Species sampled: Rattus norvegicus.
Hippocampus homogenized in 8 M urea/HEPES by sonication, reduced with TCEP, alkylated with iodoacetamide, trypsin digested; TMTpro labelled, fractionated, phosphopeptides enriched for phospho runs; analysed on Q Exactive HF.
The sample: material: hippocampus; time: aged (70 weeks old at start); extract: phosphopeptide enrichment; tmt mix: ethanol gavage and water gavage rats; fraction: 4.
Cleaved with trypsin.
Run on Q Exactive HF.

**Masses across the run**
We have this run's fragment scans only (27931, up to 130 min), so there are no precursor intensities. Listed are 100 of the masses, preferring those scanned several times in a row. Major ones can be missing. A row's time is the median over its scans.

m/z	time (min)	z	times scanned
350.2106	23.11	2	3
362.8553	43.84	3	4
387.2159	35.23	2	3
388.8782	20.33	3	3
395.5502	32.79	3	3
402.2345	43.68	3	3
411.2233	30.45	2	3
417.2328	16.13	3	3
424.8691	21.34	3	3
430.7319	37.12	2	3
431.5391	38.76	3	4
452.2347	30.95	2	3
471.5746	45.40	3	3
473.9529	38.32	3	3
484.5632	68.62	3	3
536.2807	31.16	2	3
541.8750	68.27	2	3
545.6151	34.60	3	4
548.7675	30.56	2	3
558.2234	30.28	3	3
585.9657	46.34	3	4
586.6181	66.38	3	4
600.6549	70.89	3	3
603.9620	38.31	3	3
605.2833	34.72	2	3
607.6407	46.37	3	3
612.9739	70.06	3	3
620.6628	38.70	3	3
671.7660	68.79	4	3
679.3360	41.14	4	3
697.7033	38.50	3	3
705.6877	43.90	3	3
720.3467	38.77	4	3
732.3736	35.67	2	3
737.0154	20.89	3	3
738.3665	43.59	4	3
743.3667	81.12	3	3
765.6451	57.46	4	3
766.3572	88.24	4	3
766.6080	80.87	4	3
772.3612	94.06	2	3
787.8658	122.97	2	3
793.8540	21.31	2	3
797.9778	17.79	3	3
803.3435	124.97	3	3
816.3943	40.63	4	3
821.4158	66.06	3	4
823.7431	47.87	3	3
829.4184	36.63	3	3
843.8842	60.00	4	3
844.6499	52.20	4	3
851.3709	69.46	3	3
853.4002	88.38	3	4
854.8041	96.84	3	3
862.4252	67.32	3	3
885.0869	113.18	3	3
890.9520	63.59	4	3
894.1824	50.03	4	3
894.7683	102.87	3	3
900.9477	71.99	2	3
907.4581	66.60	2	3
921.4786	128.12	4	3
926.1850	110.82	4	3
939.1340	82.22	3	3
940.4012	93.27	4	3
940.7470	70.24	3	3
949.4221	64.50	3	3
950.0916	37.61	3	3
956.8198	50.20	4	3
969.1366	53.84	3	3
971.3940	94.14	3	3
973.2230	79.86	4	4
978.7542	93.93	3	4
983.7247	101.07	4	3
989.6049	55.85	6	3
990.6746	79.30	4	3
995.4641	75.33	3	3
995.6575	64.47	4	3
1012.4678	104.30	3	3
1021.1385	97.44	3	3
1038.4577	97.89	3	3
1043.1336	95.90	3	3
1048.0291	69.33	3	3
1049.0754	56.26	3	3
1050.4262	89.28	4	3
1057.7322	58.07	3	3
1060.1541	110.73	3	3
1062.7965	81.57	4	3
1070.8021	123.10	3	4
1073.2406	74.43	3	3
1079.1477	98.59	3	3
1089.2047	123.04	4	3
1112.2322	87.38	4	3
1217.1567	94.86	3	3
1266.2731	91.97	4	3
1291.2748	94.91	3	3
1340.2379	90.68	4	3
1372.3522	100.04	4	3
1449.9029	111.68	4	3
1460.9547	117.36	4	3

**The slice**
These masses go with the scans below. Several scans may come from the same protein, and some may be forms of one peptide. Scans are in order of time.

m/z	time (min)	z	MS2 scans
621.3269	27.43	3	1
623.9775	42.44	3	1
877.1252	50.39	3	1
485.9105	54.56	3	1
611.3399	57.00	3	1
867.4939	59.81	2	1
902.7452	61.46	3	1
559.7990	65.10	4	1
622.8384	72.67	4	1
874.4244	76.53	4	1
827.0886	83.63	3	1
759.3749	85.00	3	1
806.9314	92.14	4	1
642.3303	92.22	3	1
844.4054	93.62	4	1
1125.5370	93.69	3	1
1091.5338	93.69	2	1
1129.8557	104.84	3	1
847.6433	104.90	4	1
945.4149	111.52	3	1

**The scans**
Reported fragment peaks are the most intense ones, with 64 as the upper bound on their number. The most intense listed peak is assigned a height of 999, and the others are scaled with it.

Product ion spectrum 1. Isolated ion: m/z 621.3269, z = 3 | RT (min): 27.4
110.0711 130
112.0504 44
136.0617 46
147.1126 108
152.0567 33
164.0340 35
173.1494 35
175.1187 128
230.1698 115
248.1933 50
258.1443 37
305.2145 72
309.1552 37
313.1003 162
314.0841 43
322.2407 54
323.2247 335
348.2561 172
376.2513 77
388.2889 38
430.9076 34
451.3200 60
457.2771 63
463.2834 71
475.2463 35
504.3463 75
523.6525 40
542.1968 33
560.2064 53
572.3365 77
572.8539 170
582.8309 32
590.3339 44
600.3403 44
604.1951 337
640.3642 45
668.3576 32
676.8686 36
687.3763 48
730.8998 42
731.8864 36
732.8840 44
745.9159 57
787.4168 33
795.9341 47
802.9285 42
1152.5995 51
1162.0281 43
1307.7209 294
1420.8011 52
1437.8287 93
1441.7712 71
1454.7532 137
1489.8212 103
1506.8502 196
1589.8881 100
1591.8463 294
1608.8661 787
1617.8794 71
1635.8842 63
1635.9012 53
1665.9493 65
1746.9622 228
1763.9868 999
Candidate: (tmtpro)-ASHSTSQLS(ph)QK(tmtpro) (0.50); alternatively (tmtpro)-ASHSTS(ph)QLSQK(tmtpro) (0.20); alternatively (tmtpro)-ASHST(ph)SQLSQK(tmtpro) (0.15)
Localization is not certain.
Assignments for the first candidate: 110.0711: immonium H; 305.2145: tag ion; 348.2561: a1; 376.2513: b1; 451.3200: y1; 463.2834: b2; 582.8309: y8-H3PO4 2+; 600.3403: b3; 687.3763: b4

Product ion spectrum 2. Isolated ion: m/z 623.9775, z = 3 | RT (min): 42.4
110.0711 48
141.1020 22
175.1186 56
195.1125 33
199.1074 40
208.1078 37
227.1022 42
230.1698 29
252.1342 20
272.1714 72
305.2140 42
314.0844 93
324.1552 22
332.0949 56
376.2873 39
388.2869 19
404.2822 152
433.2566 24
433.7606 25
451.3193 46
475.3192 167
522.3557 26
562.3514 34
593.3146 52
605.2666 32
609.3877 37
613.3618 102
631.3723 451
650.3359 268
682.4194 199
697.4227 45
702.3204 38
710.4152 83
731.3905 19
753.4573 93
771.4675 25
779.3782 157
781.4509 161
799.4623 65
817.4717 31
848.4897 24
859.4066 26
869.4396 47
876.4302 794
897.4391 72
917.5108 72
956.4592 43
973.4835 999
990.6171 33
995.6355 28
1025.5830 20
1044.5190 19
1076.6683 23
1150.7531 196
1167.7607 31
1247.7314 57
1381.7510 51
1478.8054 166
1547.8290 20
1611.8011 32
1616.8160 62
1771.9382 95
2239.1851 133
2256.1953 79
Candidate: (tmtpro)-VASS(ph)PAPPEGPSHPR (0.98)
Assignments: 110.0711: immonium H; 175.1186: y1; 195.1125: internal-PP; 199.1074: internal-PE-CO; 227.1022: internal-PE; 272.1714: y2; 305.2140: tag ion; 324.1552: internal-PPE; 376.2873: a1; 404.2822: b1; 475.3192: b2; 562.3514: b3; 593.3146: y5; 605.2666: internal-PEGPSH; 631.3723: b4-H3PO4; 650.3359: y6; 779.3782: y7; 799.4623: b6-H3PO4; 859.4066: y8-NH3; 869.4396: a6; 876.4302: y8; 897.4391: b6; 956.4592: y9-NH3; 973.4835: y9; 1044.5190: y10

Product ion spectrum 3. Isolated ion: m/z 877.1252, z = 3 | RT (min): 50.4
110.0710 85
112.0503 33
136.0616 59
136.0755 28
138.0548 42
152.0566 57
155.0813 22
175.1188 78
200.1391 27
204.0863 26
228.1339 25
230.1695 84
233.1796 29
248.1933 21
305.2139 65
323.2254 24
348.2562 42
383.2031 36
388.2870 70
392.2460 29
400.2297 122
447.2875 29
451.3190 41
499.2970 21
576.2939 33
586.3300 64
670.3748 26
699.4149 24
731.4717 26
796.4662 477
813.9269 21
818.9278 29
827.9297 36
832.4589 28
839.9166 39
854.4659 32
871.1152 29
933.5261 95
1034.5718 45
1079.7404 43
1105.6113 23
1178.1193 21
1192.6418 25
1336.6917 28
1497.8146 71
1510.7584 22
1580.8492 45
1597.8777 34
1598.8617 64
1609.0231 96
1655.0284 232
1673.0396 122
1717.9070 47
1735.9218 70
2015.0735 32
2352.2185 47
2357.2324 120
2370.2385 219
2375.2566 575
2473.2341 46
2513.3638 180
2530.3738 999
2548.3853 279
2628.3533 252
Candidate: (tmtpro)-SK(tmtpro)S(ph)QSSGSSATHPISVPGAR (0.90); alternatively (tmtpro)-S(ph)K(tmtpro)SQSSGSSATHPISVPGAR (0.05)
Localization is not certain.
Assignments for the first candidate: 110.0710: immonium H; 175.1188: y1; 305.2139: tag ion; 383.2031: y4-NH3; 392.2460: b1; 400.2297: y4; 447.2875: b3-H3PO4 2+; 499.2970: y5; 586.3300: y6; 670.3748: b8-H3PO4 2+; 699.4149: y7; 796.4662: y8; 839.9166: b11-H2O 2+; 871.1152: p-H2O 3+; 933.5261: y9; 1034.5718: y10; 1105.6113: y11; 1192.6418: y12; 1336.6917: y14; 1497.8146: b10-H3PO4; 1510.7584: y16; 1598.8617: b11-H3PO4; 1735.9218: b12-H3PO4

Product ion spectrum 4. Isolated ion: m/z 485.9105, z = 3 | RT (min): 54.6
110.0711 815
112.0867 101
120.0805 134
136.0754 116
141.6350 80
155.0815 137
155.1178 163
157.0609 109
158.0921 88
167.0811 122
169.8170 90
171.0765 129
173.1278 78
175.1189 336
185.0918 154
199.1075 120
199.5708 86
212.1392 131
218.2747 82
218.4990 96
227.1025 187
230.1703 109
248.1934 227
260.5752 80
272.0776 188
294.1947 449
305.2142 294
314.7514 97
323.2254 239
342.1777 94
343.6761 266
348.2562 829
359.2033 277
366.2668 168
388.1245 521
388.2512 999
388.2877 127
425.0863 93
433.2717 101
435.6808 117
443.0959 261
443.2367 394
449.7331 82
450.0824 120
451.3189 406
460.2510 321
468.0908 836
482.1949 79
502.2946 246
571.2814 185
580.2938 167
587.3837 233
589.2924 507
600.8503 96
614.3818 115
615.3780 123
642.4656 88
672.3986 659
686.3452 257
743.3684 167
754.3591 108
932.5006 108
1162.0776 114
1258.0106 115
Candidate: (tmtpro)-AGS(ph)LGPETPSR (0.99)
Assignments: 112.0867: immonium R-NH3; 158.0921: y1-NH3; 175.1189: y1; 305.2142: tag ion; 342.1777: y3-NH3; 343.6761: y6 2+; 348.2562: a1; 359.2033: y3; 433.2717: b2; 460.2510: y4; 502.2946: b3-H3PO4; 571.2814: y5-H2O; 589.2924: y5; 615.3780: b4-H3PO4; 672.3986: b5-H3PO4; 686.3452: y6; 743.3684: y7

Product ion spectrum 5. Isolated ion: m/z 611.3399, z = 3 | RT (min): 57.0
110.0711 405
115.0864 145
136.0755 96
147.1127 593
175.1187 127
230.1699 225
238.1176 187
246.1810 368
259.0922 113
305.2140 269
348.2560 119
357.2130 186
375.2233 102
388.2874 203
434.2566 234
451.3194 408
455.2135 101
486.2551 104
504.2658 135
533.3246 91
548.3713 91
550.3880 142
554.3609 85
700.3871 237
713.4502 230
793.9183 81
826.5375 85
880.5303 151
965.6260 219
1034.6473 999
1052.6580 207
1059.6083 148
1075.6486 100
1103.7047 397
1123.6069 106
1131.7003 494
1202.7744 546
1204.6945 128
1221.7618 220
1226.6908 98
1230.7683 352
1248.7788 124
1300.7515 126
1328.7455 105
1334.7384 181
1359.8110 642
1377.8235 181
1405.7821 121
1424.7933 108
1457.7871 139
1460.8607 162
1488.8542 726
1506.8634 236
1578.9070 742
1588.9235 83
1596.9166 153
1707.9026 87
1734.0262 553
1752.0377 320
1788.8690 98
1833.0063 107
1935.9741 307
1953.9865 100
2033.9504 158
Candidate: unknown

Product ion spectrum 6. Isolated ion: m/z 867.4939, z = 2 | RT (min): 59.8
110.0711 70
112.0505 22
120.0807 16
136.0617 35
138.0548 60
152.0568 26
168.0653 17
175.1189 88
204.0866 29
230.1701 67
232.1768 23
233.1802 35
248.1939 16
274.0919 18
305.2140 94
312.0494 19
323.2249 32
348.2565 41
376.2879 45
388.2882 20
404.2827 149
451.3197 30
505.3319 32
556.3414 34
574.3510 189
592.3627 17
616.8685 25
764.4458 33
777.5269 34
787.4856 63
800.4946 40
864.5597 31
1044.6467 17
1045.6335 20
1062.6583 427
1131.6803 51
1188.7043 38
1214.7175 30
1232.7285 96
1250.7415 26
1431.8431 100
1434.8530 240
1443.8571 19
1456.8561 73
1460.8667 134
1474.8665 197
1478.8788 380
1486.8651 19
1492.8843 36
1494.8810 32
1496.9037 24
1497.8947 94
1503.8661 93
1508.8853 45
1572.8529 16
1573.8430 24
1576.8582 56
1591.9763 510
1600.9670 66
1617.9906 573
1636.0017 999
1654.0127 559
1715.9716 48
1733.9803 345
Candidate: (tmtpro)-VTS(ph)PTSGLK(tmtpro)R (0.99)
Assignments: 175.1189: y1; 305.2140: tag ion; 376.2879: a1; 404.2827: b1; 505.3319: b2; 574.3510: b3-H3PO4; 616.8685: y9-H3PO4 2+; 777.5269: y4; 864.5597: y5; 1044.6467: y7-H2O; 1045.6335: y7-NH3; 1062.6583: y7; 1131.6803: y8-H3PO4; 1232.7285: y9-H3PO4; 1733.9803: p

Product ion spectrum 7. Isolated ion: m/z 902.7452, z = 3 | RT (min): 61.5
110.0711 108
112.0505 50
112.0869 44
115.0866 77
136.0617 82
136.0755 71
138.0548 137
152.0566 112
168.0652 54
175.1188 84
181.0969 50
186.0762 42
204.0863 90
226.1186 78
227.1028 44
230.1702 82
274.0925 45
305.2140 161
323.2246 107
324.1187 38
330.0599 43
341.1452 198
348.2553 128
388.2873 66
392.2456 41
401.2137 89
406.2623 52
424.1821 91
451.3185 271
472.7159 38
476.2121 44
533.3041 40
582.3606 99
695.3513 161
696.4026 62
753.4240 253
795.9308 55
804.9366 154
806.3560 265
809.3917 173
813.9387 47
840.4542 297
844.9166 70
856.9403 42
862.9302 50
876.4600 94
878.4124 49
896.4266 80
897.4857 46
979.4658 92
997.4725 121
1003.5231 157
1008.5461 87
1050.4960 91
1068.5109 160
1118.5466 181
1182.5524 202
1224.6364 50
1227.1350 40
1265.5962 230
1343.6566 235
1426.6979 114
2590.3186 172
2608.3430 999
Candidate: (tmtpro)-STSDNSTANT(ph)PQDYSGNMK(tmtpro) (0.99)
Assignments: 136.0755: immonium Y; 226.1186: internal-PQ; 305.2140: tag ion; 341.1452: internal-PQD; 392.2456: b1; 451.3185: y1; 582.3606: y2; 695.3513: b4; 696.4026: y3; 753.4240: y4; 809.3917: b5; 840.4542: y5; 878.4124: b6-H2O; 896.4266: b6; 979.4658: b7-H2O; 997.4725: b7; 1003.5231: y6; 1050.4960: b8-H2O; 1068.5109: b8; 1118.5466: y7; 1182.5524: b9; 1265.5962: b10-H3PO4; 1343.6566: y9; 1426.6979: y10-H3PO4

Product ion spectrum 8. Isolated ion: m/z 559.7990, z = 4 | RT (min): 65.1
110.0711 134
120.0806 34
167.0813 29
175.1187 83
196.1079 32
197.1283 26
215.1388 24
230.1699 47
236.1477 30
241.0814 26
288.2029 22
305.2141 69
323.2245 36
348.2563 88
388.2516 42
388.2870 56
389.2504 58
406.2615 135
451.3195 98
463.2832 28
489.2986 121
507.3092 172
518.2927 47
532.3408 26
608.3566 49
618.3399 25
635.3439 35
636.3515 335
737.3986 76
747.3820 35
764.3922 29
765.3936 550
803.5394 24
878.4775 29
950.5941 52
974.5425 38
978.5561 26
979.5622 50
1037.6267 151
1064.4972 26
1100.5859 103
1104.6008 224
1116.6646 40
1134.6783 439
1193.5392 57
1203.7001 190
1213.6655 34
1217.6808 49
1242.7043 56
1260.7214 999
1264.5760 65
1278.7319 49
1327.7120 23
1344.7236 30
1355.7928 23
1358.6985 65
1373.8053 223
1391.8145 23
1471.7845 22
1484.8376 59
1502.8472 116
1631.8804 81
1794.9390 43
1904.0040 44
Candidate: (tmtpro)-TTEELGS(ph)PSK(tmtpro)ETIR (0.99)
Assignments: 175.1187: y1; 197.1283: internal-TI-H2O; 215.1388: internal-TI; 288.2029: y2; 305.2141: tag ion; 389.2504: y3; 406.2615: b1; 489.2986: b2-H2O; 507.3092: b2; 518.2927: y4; 608.3566: a3; 618.3399: b3-H2O; 636.3515: b3; 737.3986: a4; 747.3820: b4-H2O; 765.3936: b4; 878.4775: b5; 950.5941: y5; 1037.6267: y6; 1116.6646: y7-H2O; 1134.6783: y7; 1203.7001: y8-H3PO4; 1260.7214: y9-H3PO4; 1358.6985: y9; 1373.8053: y10-H3PO4; 1471.7845: y10; 1502.8472: y11-H3PO4; 1631.8804: y12-H3PO4

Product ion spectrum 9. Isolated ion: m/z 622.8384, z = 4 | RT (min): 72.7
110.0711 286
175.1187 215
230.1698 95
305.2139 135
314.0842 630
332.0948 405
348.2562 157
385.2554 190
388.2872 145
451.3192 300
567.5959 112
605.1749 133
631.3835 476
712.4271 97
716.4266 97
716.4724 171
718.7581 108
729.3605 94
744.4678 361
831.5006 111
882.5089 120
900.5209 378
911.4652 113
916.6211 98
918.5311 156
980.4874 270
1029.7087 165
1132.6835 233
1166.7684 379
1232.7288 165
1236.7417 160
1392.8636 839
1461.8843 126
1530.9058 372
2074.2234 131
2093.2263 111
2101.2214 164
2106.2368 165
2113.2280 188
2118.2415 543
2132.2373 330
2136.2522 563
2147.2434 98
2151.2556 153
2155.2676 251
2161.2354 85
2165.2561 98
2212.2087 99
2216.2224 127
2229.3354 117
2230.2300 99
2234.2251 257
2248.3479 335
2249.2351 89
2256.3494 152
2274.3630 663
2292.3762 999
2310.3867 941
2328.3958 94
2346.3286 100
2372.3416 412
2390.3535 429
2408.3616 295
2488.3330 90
Candidate: (tmtpro)-RTS(ph)ISS(ph)PEHLVK(tmtpro)PLR (0.55); alternatively (tmtpro)-RT(ph)SISS(ph)PEHLVK(tmtpro)PLR (0.30); alternatively (tmtpro)-RTSIS(ph)S(ph)PEHLVK(tmtpro)PLR (0.10)
Localization is not certain.
Assignments for the first candidate: 110.0711: immonium H; 175.1187: y1; 305.2139: tag ion; 385.2554: y3; 631.3835: b3-H3PO4; 729.3605: b3; 744.4678: b4-H3PO4; 831.5006: b5-H3PO4; 911.4652: b5-H2O; 916.6211: y5; 1029.7087: y6; 1166.7684: y7; 1392.8636: y9; 1461.8843: y10-H3PO4; 2488.3330: p

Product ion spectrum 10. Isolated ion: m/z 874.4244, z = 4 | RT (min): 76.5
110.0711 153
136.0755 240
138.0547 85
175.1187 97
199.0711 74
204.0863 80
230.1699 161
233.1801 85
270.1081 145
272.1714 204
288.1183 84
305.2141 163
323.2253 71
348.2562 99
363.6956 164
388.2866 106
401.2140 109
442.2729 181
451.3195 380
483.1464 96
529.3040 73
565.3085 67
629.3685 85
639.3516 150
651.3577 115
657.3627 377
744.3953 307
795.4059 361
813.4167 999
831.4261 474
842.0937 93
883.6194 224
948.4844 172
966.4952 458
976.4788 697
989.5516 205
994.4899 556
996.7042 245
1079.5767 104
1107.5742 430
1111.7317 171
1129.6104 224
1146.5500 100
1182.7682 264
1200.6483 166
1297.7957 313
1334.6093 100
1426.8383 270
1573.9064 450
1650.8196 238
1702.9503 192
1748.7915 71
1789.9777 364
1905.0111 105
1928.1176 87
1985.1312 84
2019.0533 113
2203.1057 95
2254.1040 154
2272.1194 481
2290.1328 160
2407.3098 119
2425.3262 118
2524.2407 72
Candidate: (tmtpro)-HSQSSYISS(ph)DNDSEFEDADIK(tmtpro)K(tmtpro) (0.60); alternatively (tmtpro)-HSQSSYIS(ph)SDNDSEFEDADIK(tmtpro)K(tmtpro) (0.25); alternatively (tmtpro)-HSQSSYISSDNDS(ph)EFEDADIK(tmtpro)K(tmtpro) (0.10)
Localization is not certain.
Assignments for the first candidate: 110.0711: immonium H; 136.0755: immonium Y; 305.2141: tag ion; 363.6956: b4-H2O 2+; 442.2729: b1; 451.3195: y1; 483.1464: internal-ISS(ph)D; 529.3040: b2; 629.3685: a3; 639.3516: b3-H2O; 657.3627: b3; 744.3953: b4; 813.4167: b5-H2O; 831.4261: b5; 883.6194: y2; 966.4952: a6; 976.4788: b6-H2O; 994.4899: b6; 996.7042: y3; 1079.5767: a7; 1107.5742: b7; 1111.7317: y4; 1182.7682: y5; 1297.7957: y6; 1426.8383: y7; 1573.9064: y8; 1702.9503: y9; 1789.9777: y10; 1905.0111: y11; 2019.0533: y12; 2203.1057: y14-H3PO4; 2290.1328: y15-H3PO4

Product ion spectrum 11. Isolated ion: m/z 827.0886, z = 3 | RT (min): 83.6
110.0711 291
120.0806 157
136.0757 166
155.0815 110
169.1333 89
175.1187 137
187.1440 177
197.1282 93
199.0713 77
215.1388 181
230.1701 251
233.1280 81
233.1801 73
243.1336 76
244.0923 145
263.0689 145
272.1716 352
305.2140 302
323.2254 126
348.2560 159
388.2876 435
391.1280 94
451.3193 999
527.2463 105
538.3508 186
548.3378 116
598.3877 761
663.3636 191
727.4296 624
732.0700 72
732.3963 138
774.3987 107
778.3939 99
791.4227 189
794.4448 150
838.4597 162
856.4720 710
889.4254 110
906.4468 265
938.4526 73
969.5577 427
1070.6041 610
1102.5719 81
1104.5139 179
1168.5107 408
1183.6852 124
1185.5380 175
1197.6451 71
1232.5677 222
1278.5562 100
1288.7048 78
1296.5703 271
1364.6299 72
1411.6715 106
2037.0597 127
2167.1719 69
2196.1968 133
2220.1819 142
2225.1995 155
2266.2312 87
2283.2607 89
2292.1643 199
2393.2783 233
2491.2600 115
Candidate: M(ox)DQDK(tmtpro)DDQITLEEFK(tmtpro) (0.99)
Assignments: 120.0806: immonium F; 187.1440: internal-IT-CO; 197.1282: internal-IT-H2O; 199.0713: b2-CH4SO; 215.1388: internal-IT; 243.1336: internal-LE; 244.0923: internal-DQ; 263.0689: b2; 305.2140: tag ion; 391.1280: b3; 451.3193: y1; 527.2463: b6 2+; 548.3378: internal-DK(tmtpro); 598.3877: y2; 663.3636: internal-DK(tmtpro)D; 727.4296: y3; 778.3939: internal-DK(tmtpro)DD; 791.4227: internal-DQDK(tmtpro); 838.4597: y4-H2O; 856.4720: y4; 938.4526: b5; 969.5577: y5; 1070.6041: y6; 1104.5139: b7-CH4SO; 1168.5107: b7; 1183.6852: y7; 1232.5677: b8-CH4SO; 1278.5562: b8-H2O; 1296.5703: b8

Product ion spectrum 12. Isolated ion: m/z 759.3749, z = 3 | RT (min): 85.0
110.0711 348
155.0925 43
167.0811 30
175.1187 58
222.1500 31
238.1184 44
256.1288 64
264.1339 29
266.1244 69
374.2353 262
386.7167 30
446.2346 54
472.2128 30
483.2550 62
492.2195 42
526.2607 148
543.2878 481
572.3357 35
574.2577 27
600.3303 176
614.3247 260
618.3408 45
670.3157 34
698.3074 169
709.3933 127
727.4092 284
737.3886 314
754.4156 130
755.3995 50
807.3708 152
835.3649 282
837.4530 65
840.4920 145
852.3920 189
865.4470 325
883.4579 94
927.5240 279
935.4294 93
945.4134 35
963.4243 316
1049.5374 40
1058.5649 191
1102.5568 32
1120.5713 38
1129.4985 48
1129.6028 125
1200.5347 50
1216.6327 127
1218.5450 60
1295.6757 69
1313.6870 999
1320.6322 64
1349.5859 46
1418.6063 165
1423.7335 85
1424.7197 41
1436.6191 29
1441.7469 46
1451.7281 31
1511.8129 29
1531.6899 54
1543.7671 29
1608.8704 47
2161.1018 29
Candidate: (tmtpro)-S(ph)PEHQPSAMSLLAPPSSR (0.99)
Assignments: 110.0711: immonium H; 175.1187: y1; 238.1184: internal-PSA-H2O; 256.1288: internal-PSA; 266.1244: internal-HQ; 446.2346: y4; 472.2128: b1; 492.2195: internal-PEHQ; 526.2607: y5-NH3; 543.2878: y5; 574.2577: b7 2+; 600.3303: b3-H3PO4; 614.3247: y6; 670.3157: a3; 698.3074: b3; 709.3933: y7-H2O; 727.4092: y7; 737.3886: b4-H3PO4; 807.3708: a4; 835.3649: b4; 840.4920: y8; 865.4470: b5-H3PO4; 927.5240: y9; 935.4294: a5; 945.4134: b5-H2O; 963.4243: b5; 1049.5374: b7-H3PO4; 1058.5649: y10; 1120.5713: b8-H3PO4; 1129.4985: b7-H2O; 1129.6028: y11; 1200.5347: b8-H2O; 1216.6327: y12; 1218.5450: b8; 1295.6757: y13-H2O; 1313.6870: y13; 1349.5859: b9; 1418.6063: b10-H2O; 1423.7335: y14-H2O; 1424.7197: y14-NH3; 1436.6191: b10; 1441.7469: y14; 1451.7281: b11-H3PO4; 1531.6899: b11-H2O

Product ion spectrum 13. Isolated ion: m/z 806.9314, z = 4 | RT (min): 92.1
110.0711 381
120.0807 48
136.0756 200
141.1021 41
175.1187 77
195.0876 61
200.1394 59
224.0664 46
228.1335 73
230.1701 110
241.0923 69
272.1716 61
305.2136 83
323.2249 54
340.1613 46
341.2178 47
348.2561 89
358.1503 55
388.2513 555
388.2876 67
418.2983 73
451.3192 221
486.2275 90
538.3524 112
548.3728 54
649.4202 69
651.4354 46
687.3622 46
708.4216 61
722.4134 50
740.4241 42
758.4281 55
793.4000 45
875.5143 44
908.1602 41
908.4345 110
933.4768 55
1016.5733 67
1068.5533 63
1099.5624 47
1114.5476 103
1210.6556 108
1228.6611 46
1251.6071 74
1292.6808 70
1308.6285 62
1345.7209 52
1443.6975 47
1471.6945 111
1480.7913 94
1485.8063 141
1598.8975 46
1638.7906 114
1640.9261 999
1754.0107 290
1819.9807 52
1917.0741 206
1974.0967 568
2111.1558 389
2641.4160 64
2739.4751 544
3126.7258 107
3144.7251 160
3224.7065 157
Candidate: (tmtpro)-T(ph)PPASLYHGYLPENGVLRPEPTK(tmtpro) (0.90)
Assignments: 110.0711: immonium H; 136.0756: immonium Y; 195.0876: internal-HG; 305.2136: tag ion; 358.1503: internal-YHG; 451.3192: y1; 486.2275: b1; 649.4202: y3; 687.3622: b10-H3PO4 2+; 740.4241: b5-H3PO4; 875.5143: y5; 933.4768: b6-H2O; 1016.5733: b7-H3PO4; 1114.5476: b7; 1210.6556: b9-H3PO4; 1228.6611: y19-H2O 2+; 1251.6071: b8; 1308.6285: b9; 1443.6975: a10; 1471.6945: b10; 1640.9261: y12; 1754.0107: y13; 1917.0741: y14; 1974.0967: y15; 2111.1558: y16; 2739.4751: y22; 3224.7065: p

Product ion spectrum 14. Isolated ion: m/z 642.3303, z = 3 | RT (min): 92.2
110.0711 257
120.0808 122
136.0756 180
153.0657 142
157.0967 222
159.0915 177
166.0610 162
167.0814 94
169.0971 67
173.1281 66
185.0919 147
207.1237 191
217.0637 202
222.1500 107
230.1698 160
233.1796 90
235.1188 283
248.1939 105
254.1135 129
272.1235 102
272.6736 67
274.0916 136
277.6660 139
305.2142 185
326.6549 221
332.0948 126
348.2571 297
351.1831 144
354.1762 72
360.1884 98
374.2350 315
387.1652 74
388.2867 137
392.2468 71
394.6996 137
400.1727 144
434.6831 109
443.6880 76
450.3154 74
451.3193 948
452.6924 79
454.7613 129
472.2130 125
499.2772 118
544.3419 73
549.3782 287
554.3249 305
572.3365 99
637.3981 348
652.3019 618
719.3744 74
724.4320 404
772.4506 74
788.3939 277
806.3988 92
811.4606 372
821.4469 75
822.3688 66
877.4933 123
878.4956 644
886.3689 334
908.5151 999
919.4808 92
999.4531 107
Candidate: (tmtpro)-S(ph)PTM(ox)SLPSSWK(tmtpro) (0.98)
Assignments: 159.0915: immonium W; 254.1135: internal-PSS-H2O; 272.1235: internal-PSS; 305.2142: tag ion; 451.3193: y1; 454.7613: y5 2+; 472.2130: b1; 572.3365: b3-H3PO4; 637.3981: y2; 652.3019: b3-H2O; 719.3744: b4-H3PO4; 724.4320: y3; 806.3988: b5-H3PO4; 811.4606: y4; 886.3689: b5-H2O; 908.5151: y5; 919.4808: b6-H3PO4; 999.4531: b6-H2O

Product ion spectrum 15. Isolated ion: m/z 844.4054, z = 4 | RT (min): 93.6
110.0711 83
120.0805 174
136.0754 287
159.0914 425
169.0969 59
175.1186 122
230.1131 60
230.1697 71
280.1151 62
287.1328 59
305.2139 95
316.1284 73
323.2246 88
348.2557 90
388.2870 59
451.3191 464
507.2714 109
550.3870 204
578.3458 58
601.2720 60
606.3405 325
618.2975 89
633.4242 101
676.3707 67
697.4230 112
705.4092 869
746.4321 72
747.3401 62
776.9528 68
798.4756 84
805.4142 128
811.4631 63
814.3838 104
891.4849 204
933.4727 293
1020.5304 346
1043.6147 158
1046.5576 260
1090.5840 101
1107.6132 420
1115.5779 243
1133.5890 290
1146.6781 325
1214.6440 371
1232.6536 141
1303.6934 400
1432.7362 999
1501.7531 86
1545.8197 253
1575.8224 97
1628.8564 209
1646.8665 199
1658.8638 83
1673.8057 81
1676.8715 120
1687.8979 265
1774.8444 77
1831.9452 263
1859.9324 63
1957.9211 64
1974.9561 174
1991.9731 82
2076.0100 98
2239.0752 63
Candidate: (tmtpro)-DSVVWEYTDNSTGDTSS(ph)PK(tmtpro)EEALR (0.60); alternatively (tmtpro)-DSVVWEYTDNSTGDTS(ph)SPK(tmtpro)EEALR (0.20); alternatively (tmtpro)-DSVVWEYTDNSTGDT(ph)SSPK(tmtpro)EEALR (0.15)
Localization is not certain.
Assignments for the first candidate: 136.0754: immonium Y; 159.0914: immonium W; 175.1186: y1; 305.2139: tag ion; 507.2714: b2; 578.3458: a3; 606.3405: b3; 705.4092: b4; 891.4849: b5; 1020.5304: b6; 1146.6781: y7; 1501.7531: y10; 1575.8224: y12-H3PO4; 1673.8057: y12; 1676.8715: y13-H3PO4; 1774.8444: y13; 1957.9211: y15-H2O
Likely co-fragmented peptide: (tmtpro)-AYHEQLSVAEITNAC(cam)FEPANQM(ox)VK(tmtpro) [z=4] - 451.3191: y1; 550.3870: y2; 676.3707: b3; 697.4230: y3; 805.4142: b4; 933.4727: b5; 1046.5576: b6; 1107.6132: y7; 1133.5890: b7; 1232.6536: b8; 1303.6934: b9; 1432.7362: b10; 1545.8197: b11; 1646.8665: b12; 1831.9452: b14; 1991.9731: b15

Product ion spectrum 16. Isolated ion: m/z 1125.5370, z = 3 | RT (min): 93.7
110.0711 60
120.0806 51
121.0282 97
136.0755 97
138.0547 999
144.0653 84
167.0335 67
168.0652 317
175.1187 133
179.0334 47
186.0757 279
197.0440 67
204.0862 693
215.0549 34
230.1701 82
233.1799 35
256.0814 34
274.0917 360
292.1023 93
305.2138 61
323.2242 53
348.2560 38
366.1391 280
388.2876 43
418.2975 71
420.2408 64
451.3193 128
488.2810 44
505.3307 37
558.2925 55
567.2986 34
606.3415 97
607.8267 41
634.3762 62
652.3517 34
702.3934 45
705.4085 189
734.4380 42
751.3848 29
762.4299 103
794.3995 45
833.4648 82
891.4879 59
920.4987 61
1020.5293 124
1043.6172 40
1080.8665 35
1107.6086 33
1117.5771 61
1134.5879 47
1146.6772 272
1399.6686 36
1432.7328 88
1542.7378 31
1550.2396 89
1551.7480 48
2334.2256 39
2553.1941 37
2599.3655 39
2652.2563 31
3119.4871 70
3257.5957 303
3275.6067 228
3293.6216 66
Candidate: (tmtpro)-DSVVWEYTDNSTGDTSS(ph)PK(tmtpro)EEALR (0.70); alternatively (tmtpro)-DSVVWEYTDNSTGDTS(ph)SPK(tmtpro)EEALR (0.10); alternatively (tmtpro)-DSVVWEYTDNSTGDT(ph)SSPK(tmtpro)EEALR (0.05)
Localization is not certain.
Assignments for the first candidate: 136.0755: immonium Y; 175.1187: y1; 305.2138: tag ion; 420.2408: b1; 488.2810: y4; 606.3415: b3; 702.3934: y10-H3PO4 2+; 705.4085: b4; 751.3848: y10 2+; 891.4879: b5; 1020.5293: b6; 1146.6772: y7; 1399.6686: b9; 1551.7480: b23-H3PO4 2+

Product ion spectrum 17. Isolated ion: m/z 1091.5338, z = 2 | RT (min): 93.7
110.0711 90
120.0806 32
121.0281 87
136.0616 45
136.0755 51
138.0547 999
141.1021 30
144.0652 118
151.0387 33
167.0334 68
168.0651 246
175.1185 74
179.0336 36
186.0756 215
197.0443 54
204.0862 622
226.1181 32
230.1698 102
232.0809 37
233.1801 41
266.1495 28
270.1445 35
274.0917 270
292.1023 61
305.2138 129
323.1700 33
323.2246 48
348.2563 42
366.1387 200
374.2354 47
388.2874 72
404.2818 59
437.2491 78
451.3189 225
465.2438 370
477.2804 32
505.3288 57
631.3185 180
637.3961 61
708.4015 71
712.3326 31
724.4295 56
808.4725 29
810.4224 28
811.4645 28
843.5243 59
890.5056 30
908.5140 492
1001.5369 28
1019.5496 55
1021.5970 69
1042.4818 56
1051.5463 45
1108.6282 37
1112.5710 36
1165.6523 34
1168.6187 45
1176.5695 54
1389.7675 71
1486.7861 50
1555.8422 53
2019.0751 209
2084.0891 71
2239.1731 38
Against scan 14, this peptide measures about 257.08 Da heavier. Shared peaks include that scan's y1, y2, y3, y4 and y5.
Candidate: (tmtpro)-C(cam)PS(ph)PTM(ox)SLPSSWK(tmtpro) (0.95)
Assignments: 305.2138: tag ion; 437.2491: a1; 451.3189: y1; 465.2438: b1; 631.3185: b3-H3PO4; 637.3961: y2; 724.4295: y3; 810.4224: y12-H3PO4 2+; 811.4645: y4; 890.5056: y5-H2O; 908.5140: y5; 1021.5970: y6; 1108.6282: y7; 1176.5695: b8-H3PO4; 1389.7675: y10-CH4SO

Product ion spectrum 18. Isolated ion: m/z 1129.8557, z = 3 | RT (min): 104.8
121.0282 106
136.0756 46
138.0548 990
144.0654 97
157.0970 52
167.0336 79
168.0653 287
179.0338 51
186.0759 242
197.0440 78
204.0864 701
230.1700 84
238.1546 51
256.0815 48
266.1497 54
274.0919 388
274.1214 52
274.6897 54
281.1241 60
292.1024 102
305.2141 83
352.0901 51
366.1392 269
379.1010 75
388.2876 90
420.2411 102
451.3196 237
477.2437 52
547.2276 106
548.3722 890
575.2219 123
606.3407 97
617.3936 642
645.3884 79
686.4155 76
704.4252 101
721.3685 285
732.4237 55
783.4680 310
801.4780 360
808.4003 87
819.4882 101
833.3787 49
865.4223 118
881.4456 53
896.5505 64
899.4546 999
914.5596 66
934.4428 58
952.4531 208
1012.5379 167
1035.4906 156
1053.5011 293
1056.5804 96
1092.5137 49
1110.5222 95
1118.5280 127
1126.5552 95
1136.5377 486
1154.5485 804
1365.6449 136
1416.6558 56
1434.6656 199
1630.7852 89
Candidate: (tmtpro)-DSVDSGSTTPNS(ph)PVSESALC(cam)IPSS(ph)PK(tmtpro) (0.75); alternatively (tmtpro)-DSVDSGSTTPNSPVSES(ph)ALC(cam)IPSS(ph)PK(tmtpro) (0.15); alternatively (tmtpro)-DSVDSGSTTPNSPVS(ph)ESALC(cam)IPSS(ph)PK(tmtpro) (0.10)
Localization is not certain.
Assignments for the first candidate: 274.1214: internal-LC(cam); 274.6897: y2 2+; 305.2141: tag ion; 352.0901: internal-PSS(ph); 379.1010: internal-PNS(ph); 420.2411: b1; 451.3196: y1; 548.3722: y2; 575.2219: internal-PNS(ph)PV; 606.3407: b3; 617.3936: y3-H3PO4; 704.4252: y4-H3PO4; 721.3685: b4; 801.4780: y5-H3PO4; 808.4003: b5; 865.4223: b6; 881.4456: y5-H2O; 899.4546: y5; 914.5596: y6-H3PO4; 934.4428: b7-H2O; 952.4531: b7; 1012.5379: y6; 1035.4906: b8-H2O; 1053.5011: b8; 1126.5552: a9; 1136.5377: b9-H2O; 1154.5485: b9; 1365.6449: b11; 1434.6656: b12-H3PO4; 1630.7852: b14-H3PO4

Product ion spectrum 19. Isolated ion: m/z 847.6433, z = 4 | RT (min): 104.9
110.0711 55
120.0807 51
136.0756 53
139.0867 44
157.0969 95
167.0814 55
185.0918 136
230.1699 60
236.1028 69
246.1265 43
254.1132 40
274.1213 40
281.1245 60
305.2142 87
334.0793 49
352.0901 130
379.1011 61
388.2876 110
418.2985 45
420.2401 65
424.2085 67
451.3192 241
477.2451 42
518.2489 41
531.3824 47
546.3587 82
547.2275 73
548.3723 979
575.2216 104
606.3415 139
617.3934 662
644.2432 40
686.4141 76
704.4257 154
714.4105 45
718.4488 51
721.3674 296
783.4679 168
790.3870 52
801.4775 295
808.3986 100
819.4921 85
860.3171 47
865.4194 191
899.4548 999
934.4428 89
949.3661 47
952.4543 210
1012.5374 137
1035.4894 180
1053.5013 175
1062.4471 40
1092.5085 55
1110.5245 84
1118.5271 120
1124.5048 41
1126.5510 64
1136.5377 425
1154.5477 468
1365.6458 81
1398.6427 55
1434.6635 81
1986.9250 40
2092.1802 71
Candidate: (tmtpro)-DSVDSGSTTPNS(ph)PVSESALC(cam)IPSS(ph)PK(tmtpro) (0.65); alternatively (tmtpro)-DSVDSGSTTPNSPVSES(ph)ALC(cam)IPSS(ph)PK(tmtpro) (0.15); alternatively (tmtpro)-DSVDSGSTTPNSPVS(ph)ESALC(cam)IPSS(ph)PK(tmtpro) (0.15)
Localization is not certain.
Assignments for the first candidate: 157.0969: internal-PS-CO; 167.0814: internal-PS-H2O; 185.0918: internal-PS; 246.1265: internal-LC(cam)-CO; 274.1213: internal-LC(cam); 305.2142: tag ion; 334.0793: internal-PSS(ph)-H2O; 352.0901: internal-PSS(ph); 379.1011: internal-PNS(ph); 420.2401: b1; 451.3192: y1; 548.3723: y2; 575.2216: internal-PNS(ph)PV; 606.3415: b3; 617.3934: y3-H3PO4; 704.4257: y4-H3PO4; 721.3674: b4; 790.3870: b5-H2O; 801.4775: y5-H3PO4; 808.3986: b5; 865.4194: b6; 899.4548: y5; 934.4428: b7-H2O; 952.4543: b7; 1012.5374: y6; 1035.4894: b8-H2O; 1053.5013: b8; 1126.5510: a9; 1136.5377: b9-H2O; 1154.5477: b9; 1365.6458: b11; 1434.6635: b12-H3PO4

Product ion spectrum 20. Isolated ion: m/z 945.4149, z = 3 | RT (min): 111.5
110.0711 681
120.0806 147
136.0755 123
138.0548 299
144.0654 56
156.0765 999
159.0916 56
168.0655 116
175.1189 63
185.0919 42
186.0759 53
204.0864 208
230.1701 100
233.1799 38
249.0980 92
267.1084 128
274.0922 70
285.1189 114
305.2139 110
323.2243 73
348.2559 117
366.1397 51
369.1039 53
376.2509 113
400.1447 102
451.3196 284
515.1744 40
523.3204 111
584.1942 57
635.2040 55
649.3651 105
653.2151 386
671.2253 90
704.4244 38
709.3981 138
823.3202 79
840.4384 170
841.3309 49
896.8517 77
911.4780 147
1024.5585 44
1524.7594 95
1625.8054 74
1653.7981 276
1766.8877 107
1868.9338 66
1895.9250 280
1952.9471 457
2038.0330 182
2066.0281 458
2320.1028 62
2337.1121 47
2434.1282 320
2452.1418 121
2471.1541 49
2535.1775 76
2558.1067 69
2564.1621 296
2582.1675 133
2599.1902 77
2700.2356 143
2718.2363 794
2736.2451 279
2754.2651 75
Candidate: (tmtpro)-AFWMAIGGDRDEIEGLSS(ph)DDEH (0.75); alternatively (tmtpro)-AFWMAIGGDRDEIEGLS(ph)SDDEH (0.25)
Localization is not certain.
Assignments for the first candidate: 110.0711: immonium H; 120.0806: immonium F; 156.0765: y1; 159.0916: immonium W; 267.1084: y2-H2O; 285.1189: y2; 305.2139: tag ion; 348.2559: a1; 376.2509: b1; 400.1447: y3; 515.1744: y4; 523.3204: b2; 584.1942: y5-H3PO4; 671.2253: y6-H3PO4; 709.3981: b3; 840.4384: b4; 841.3309: y8-H3PO4; 911.4780: b5; 1024.5585: b6; 1524.7594: b11; 1625.8054: a12; 1653.7981: b12; 1766.8877: b13; 1895.9250: b14; 1952.9471: b15; 2038.0330: a16; 2066.0281: b16; 2337.1121: b19-H3PO4; 2452.1418: b20-H3PO4

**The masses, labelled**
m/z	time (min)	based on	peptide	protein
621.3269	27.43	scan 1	(tmtpro)-ASHSTSQLS(ph)QK(tmtpro) (site uncertain)	Wdr37
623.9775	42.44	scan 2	(tmtpro)-VASS(ph)PAPPEGPSHPR	Cit
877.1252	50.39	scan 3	(tmtpro)-SK(tmtpro)S(ph)QSSGSSATHPISVPGAR (site uncertain)	Irs2
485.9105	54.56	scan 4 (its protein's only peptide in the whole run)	(tmtpro)-AGS(ph)LGPETPSR	Wnk2 (rests on one peptide)
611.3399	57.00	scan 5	unlabelled	-
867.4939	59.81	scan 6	(tmtpro)-VTS(ph)PTSGLK(tmtpro)R	Irs2
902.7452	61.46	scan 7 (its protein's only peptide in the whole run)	(tmtpro)-STSDNSTANT(ph)PQDYSGNMK(tmtpro)	Mtmr7 (rests on one peptide)
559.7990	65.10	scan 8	(tmtpro)-TTEELGS(ph)PSK(tmtpro)ETIR	Tut7
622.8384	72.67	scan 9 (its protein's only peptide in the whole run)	(tmtpro)-RTS(ph)ISS(ph)PEHLVK(tmtpro)PLR (site uncertain)	Dennd1a (rests on one peptide)
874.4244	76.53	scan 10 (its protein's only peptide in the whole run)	(tmtpro)-HSQSSYISS(ph)DNDSEFEDADIK(tmtpro)K(tmtpro) (site uncertain)	Wnk2 (rests on one peptide)
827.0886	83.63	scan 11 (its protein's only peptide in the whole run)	M(ox)DQDK(tmtpro)DDQITLEEFK(tmtpro)	Hpcal4 (rests on one peptide)
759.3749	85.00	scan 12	(tmtpro)-S(ph)PEHQPSAMSLLAPPSSR	Cit
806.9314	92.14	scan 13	(tmtpro)-T(ph)PPASLYHGYLPENGVLRPEPTK(tmtpro)	Synpo
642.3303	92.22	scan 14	(tmtpro)-S(ph)PTM(ox)SLPSSWK(tmtpro)	Synpo
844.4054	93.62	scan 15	(tmtpro)-DSVVWEYTDNSTGDTSS(ph)PK(tmtpro)EEALR (site uncertain)	Tut7
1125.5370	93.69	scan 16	(tmtpro)-DSVVWEYTDNSTGDTSS(ph)PK(tmtpro)EEALR (site uncertain)	Tut7
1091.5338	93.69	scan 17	(tmtpro)-C(cam)PS(ph)PTM(ox)SLPSSWK(tmtpro)	Synpo
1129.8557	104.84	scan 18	(tmtpro)-DSVDSGSTTPNS(ph)PVSESALC(cam)IPSS(ph)PK(tmtpro) (site uncertain)	Grm5
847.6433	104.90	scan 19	(tmtpro)-DSVDSGSTTPNS(ph)PVSESALC(cam)IPSS(ph)PK(tmtpro) (site uncertain)	Grm5
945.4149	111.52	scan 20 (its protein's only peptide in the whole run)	(tmtpro)-AFWMAIGGDRDEIEGLSS(ph)DDEH (site uncertain)	Aagab (rests on one peptide)

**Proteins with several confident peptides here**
- Scans 2 and 12: 2 peptides of Citron rho-interacting kinase (Cit, E9PSL7). These scans cover residues 1348-1365 and 1963-1977 of its 2055 residues.
- Scans 3 and 6: 2 peptides of Insulin receptor substrate 2 (Irs2, F1MAL5). These scans cover residues 302-321 and 1090-1099 of its 1327 residues.
- Scans 4 and 10: 2 peptides of non-specific serine/threonine protein kinase (Wnk2, A0A0G2KAS8). These scans cover residues 1799-1809 and 1823-1844 of its 2153 residues.
- Scans 8, 15 and 16: 2 peptides of RNA uridylyltransferase (Tut7, A0A8I6GE00). These scans cover residues 505-528 and 699-712 of its 1539 residues.
- Scans 13, 14 and 17: 3 peptides of Synaptopodin (Synpo, Q9Z327). These scans cover residues 740-752 and 771-793 of its 931 residues.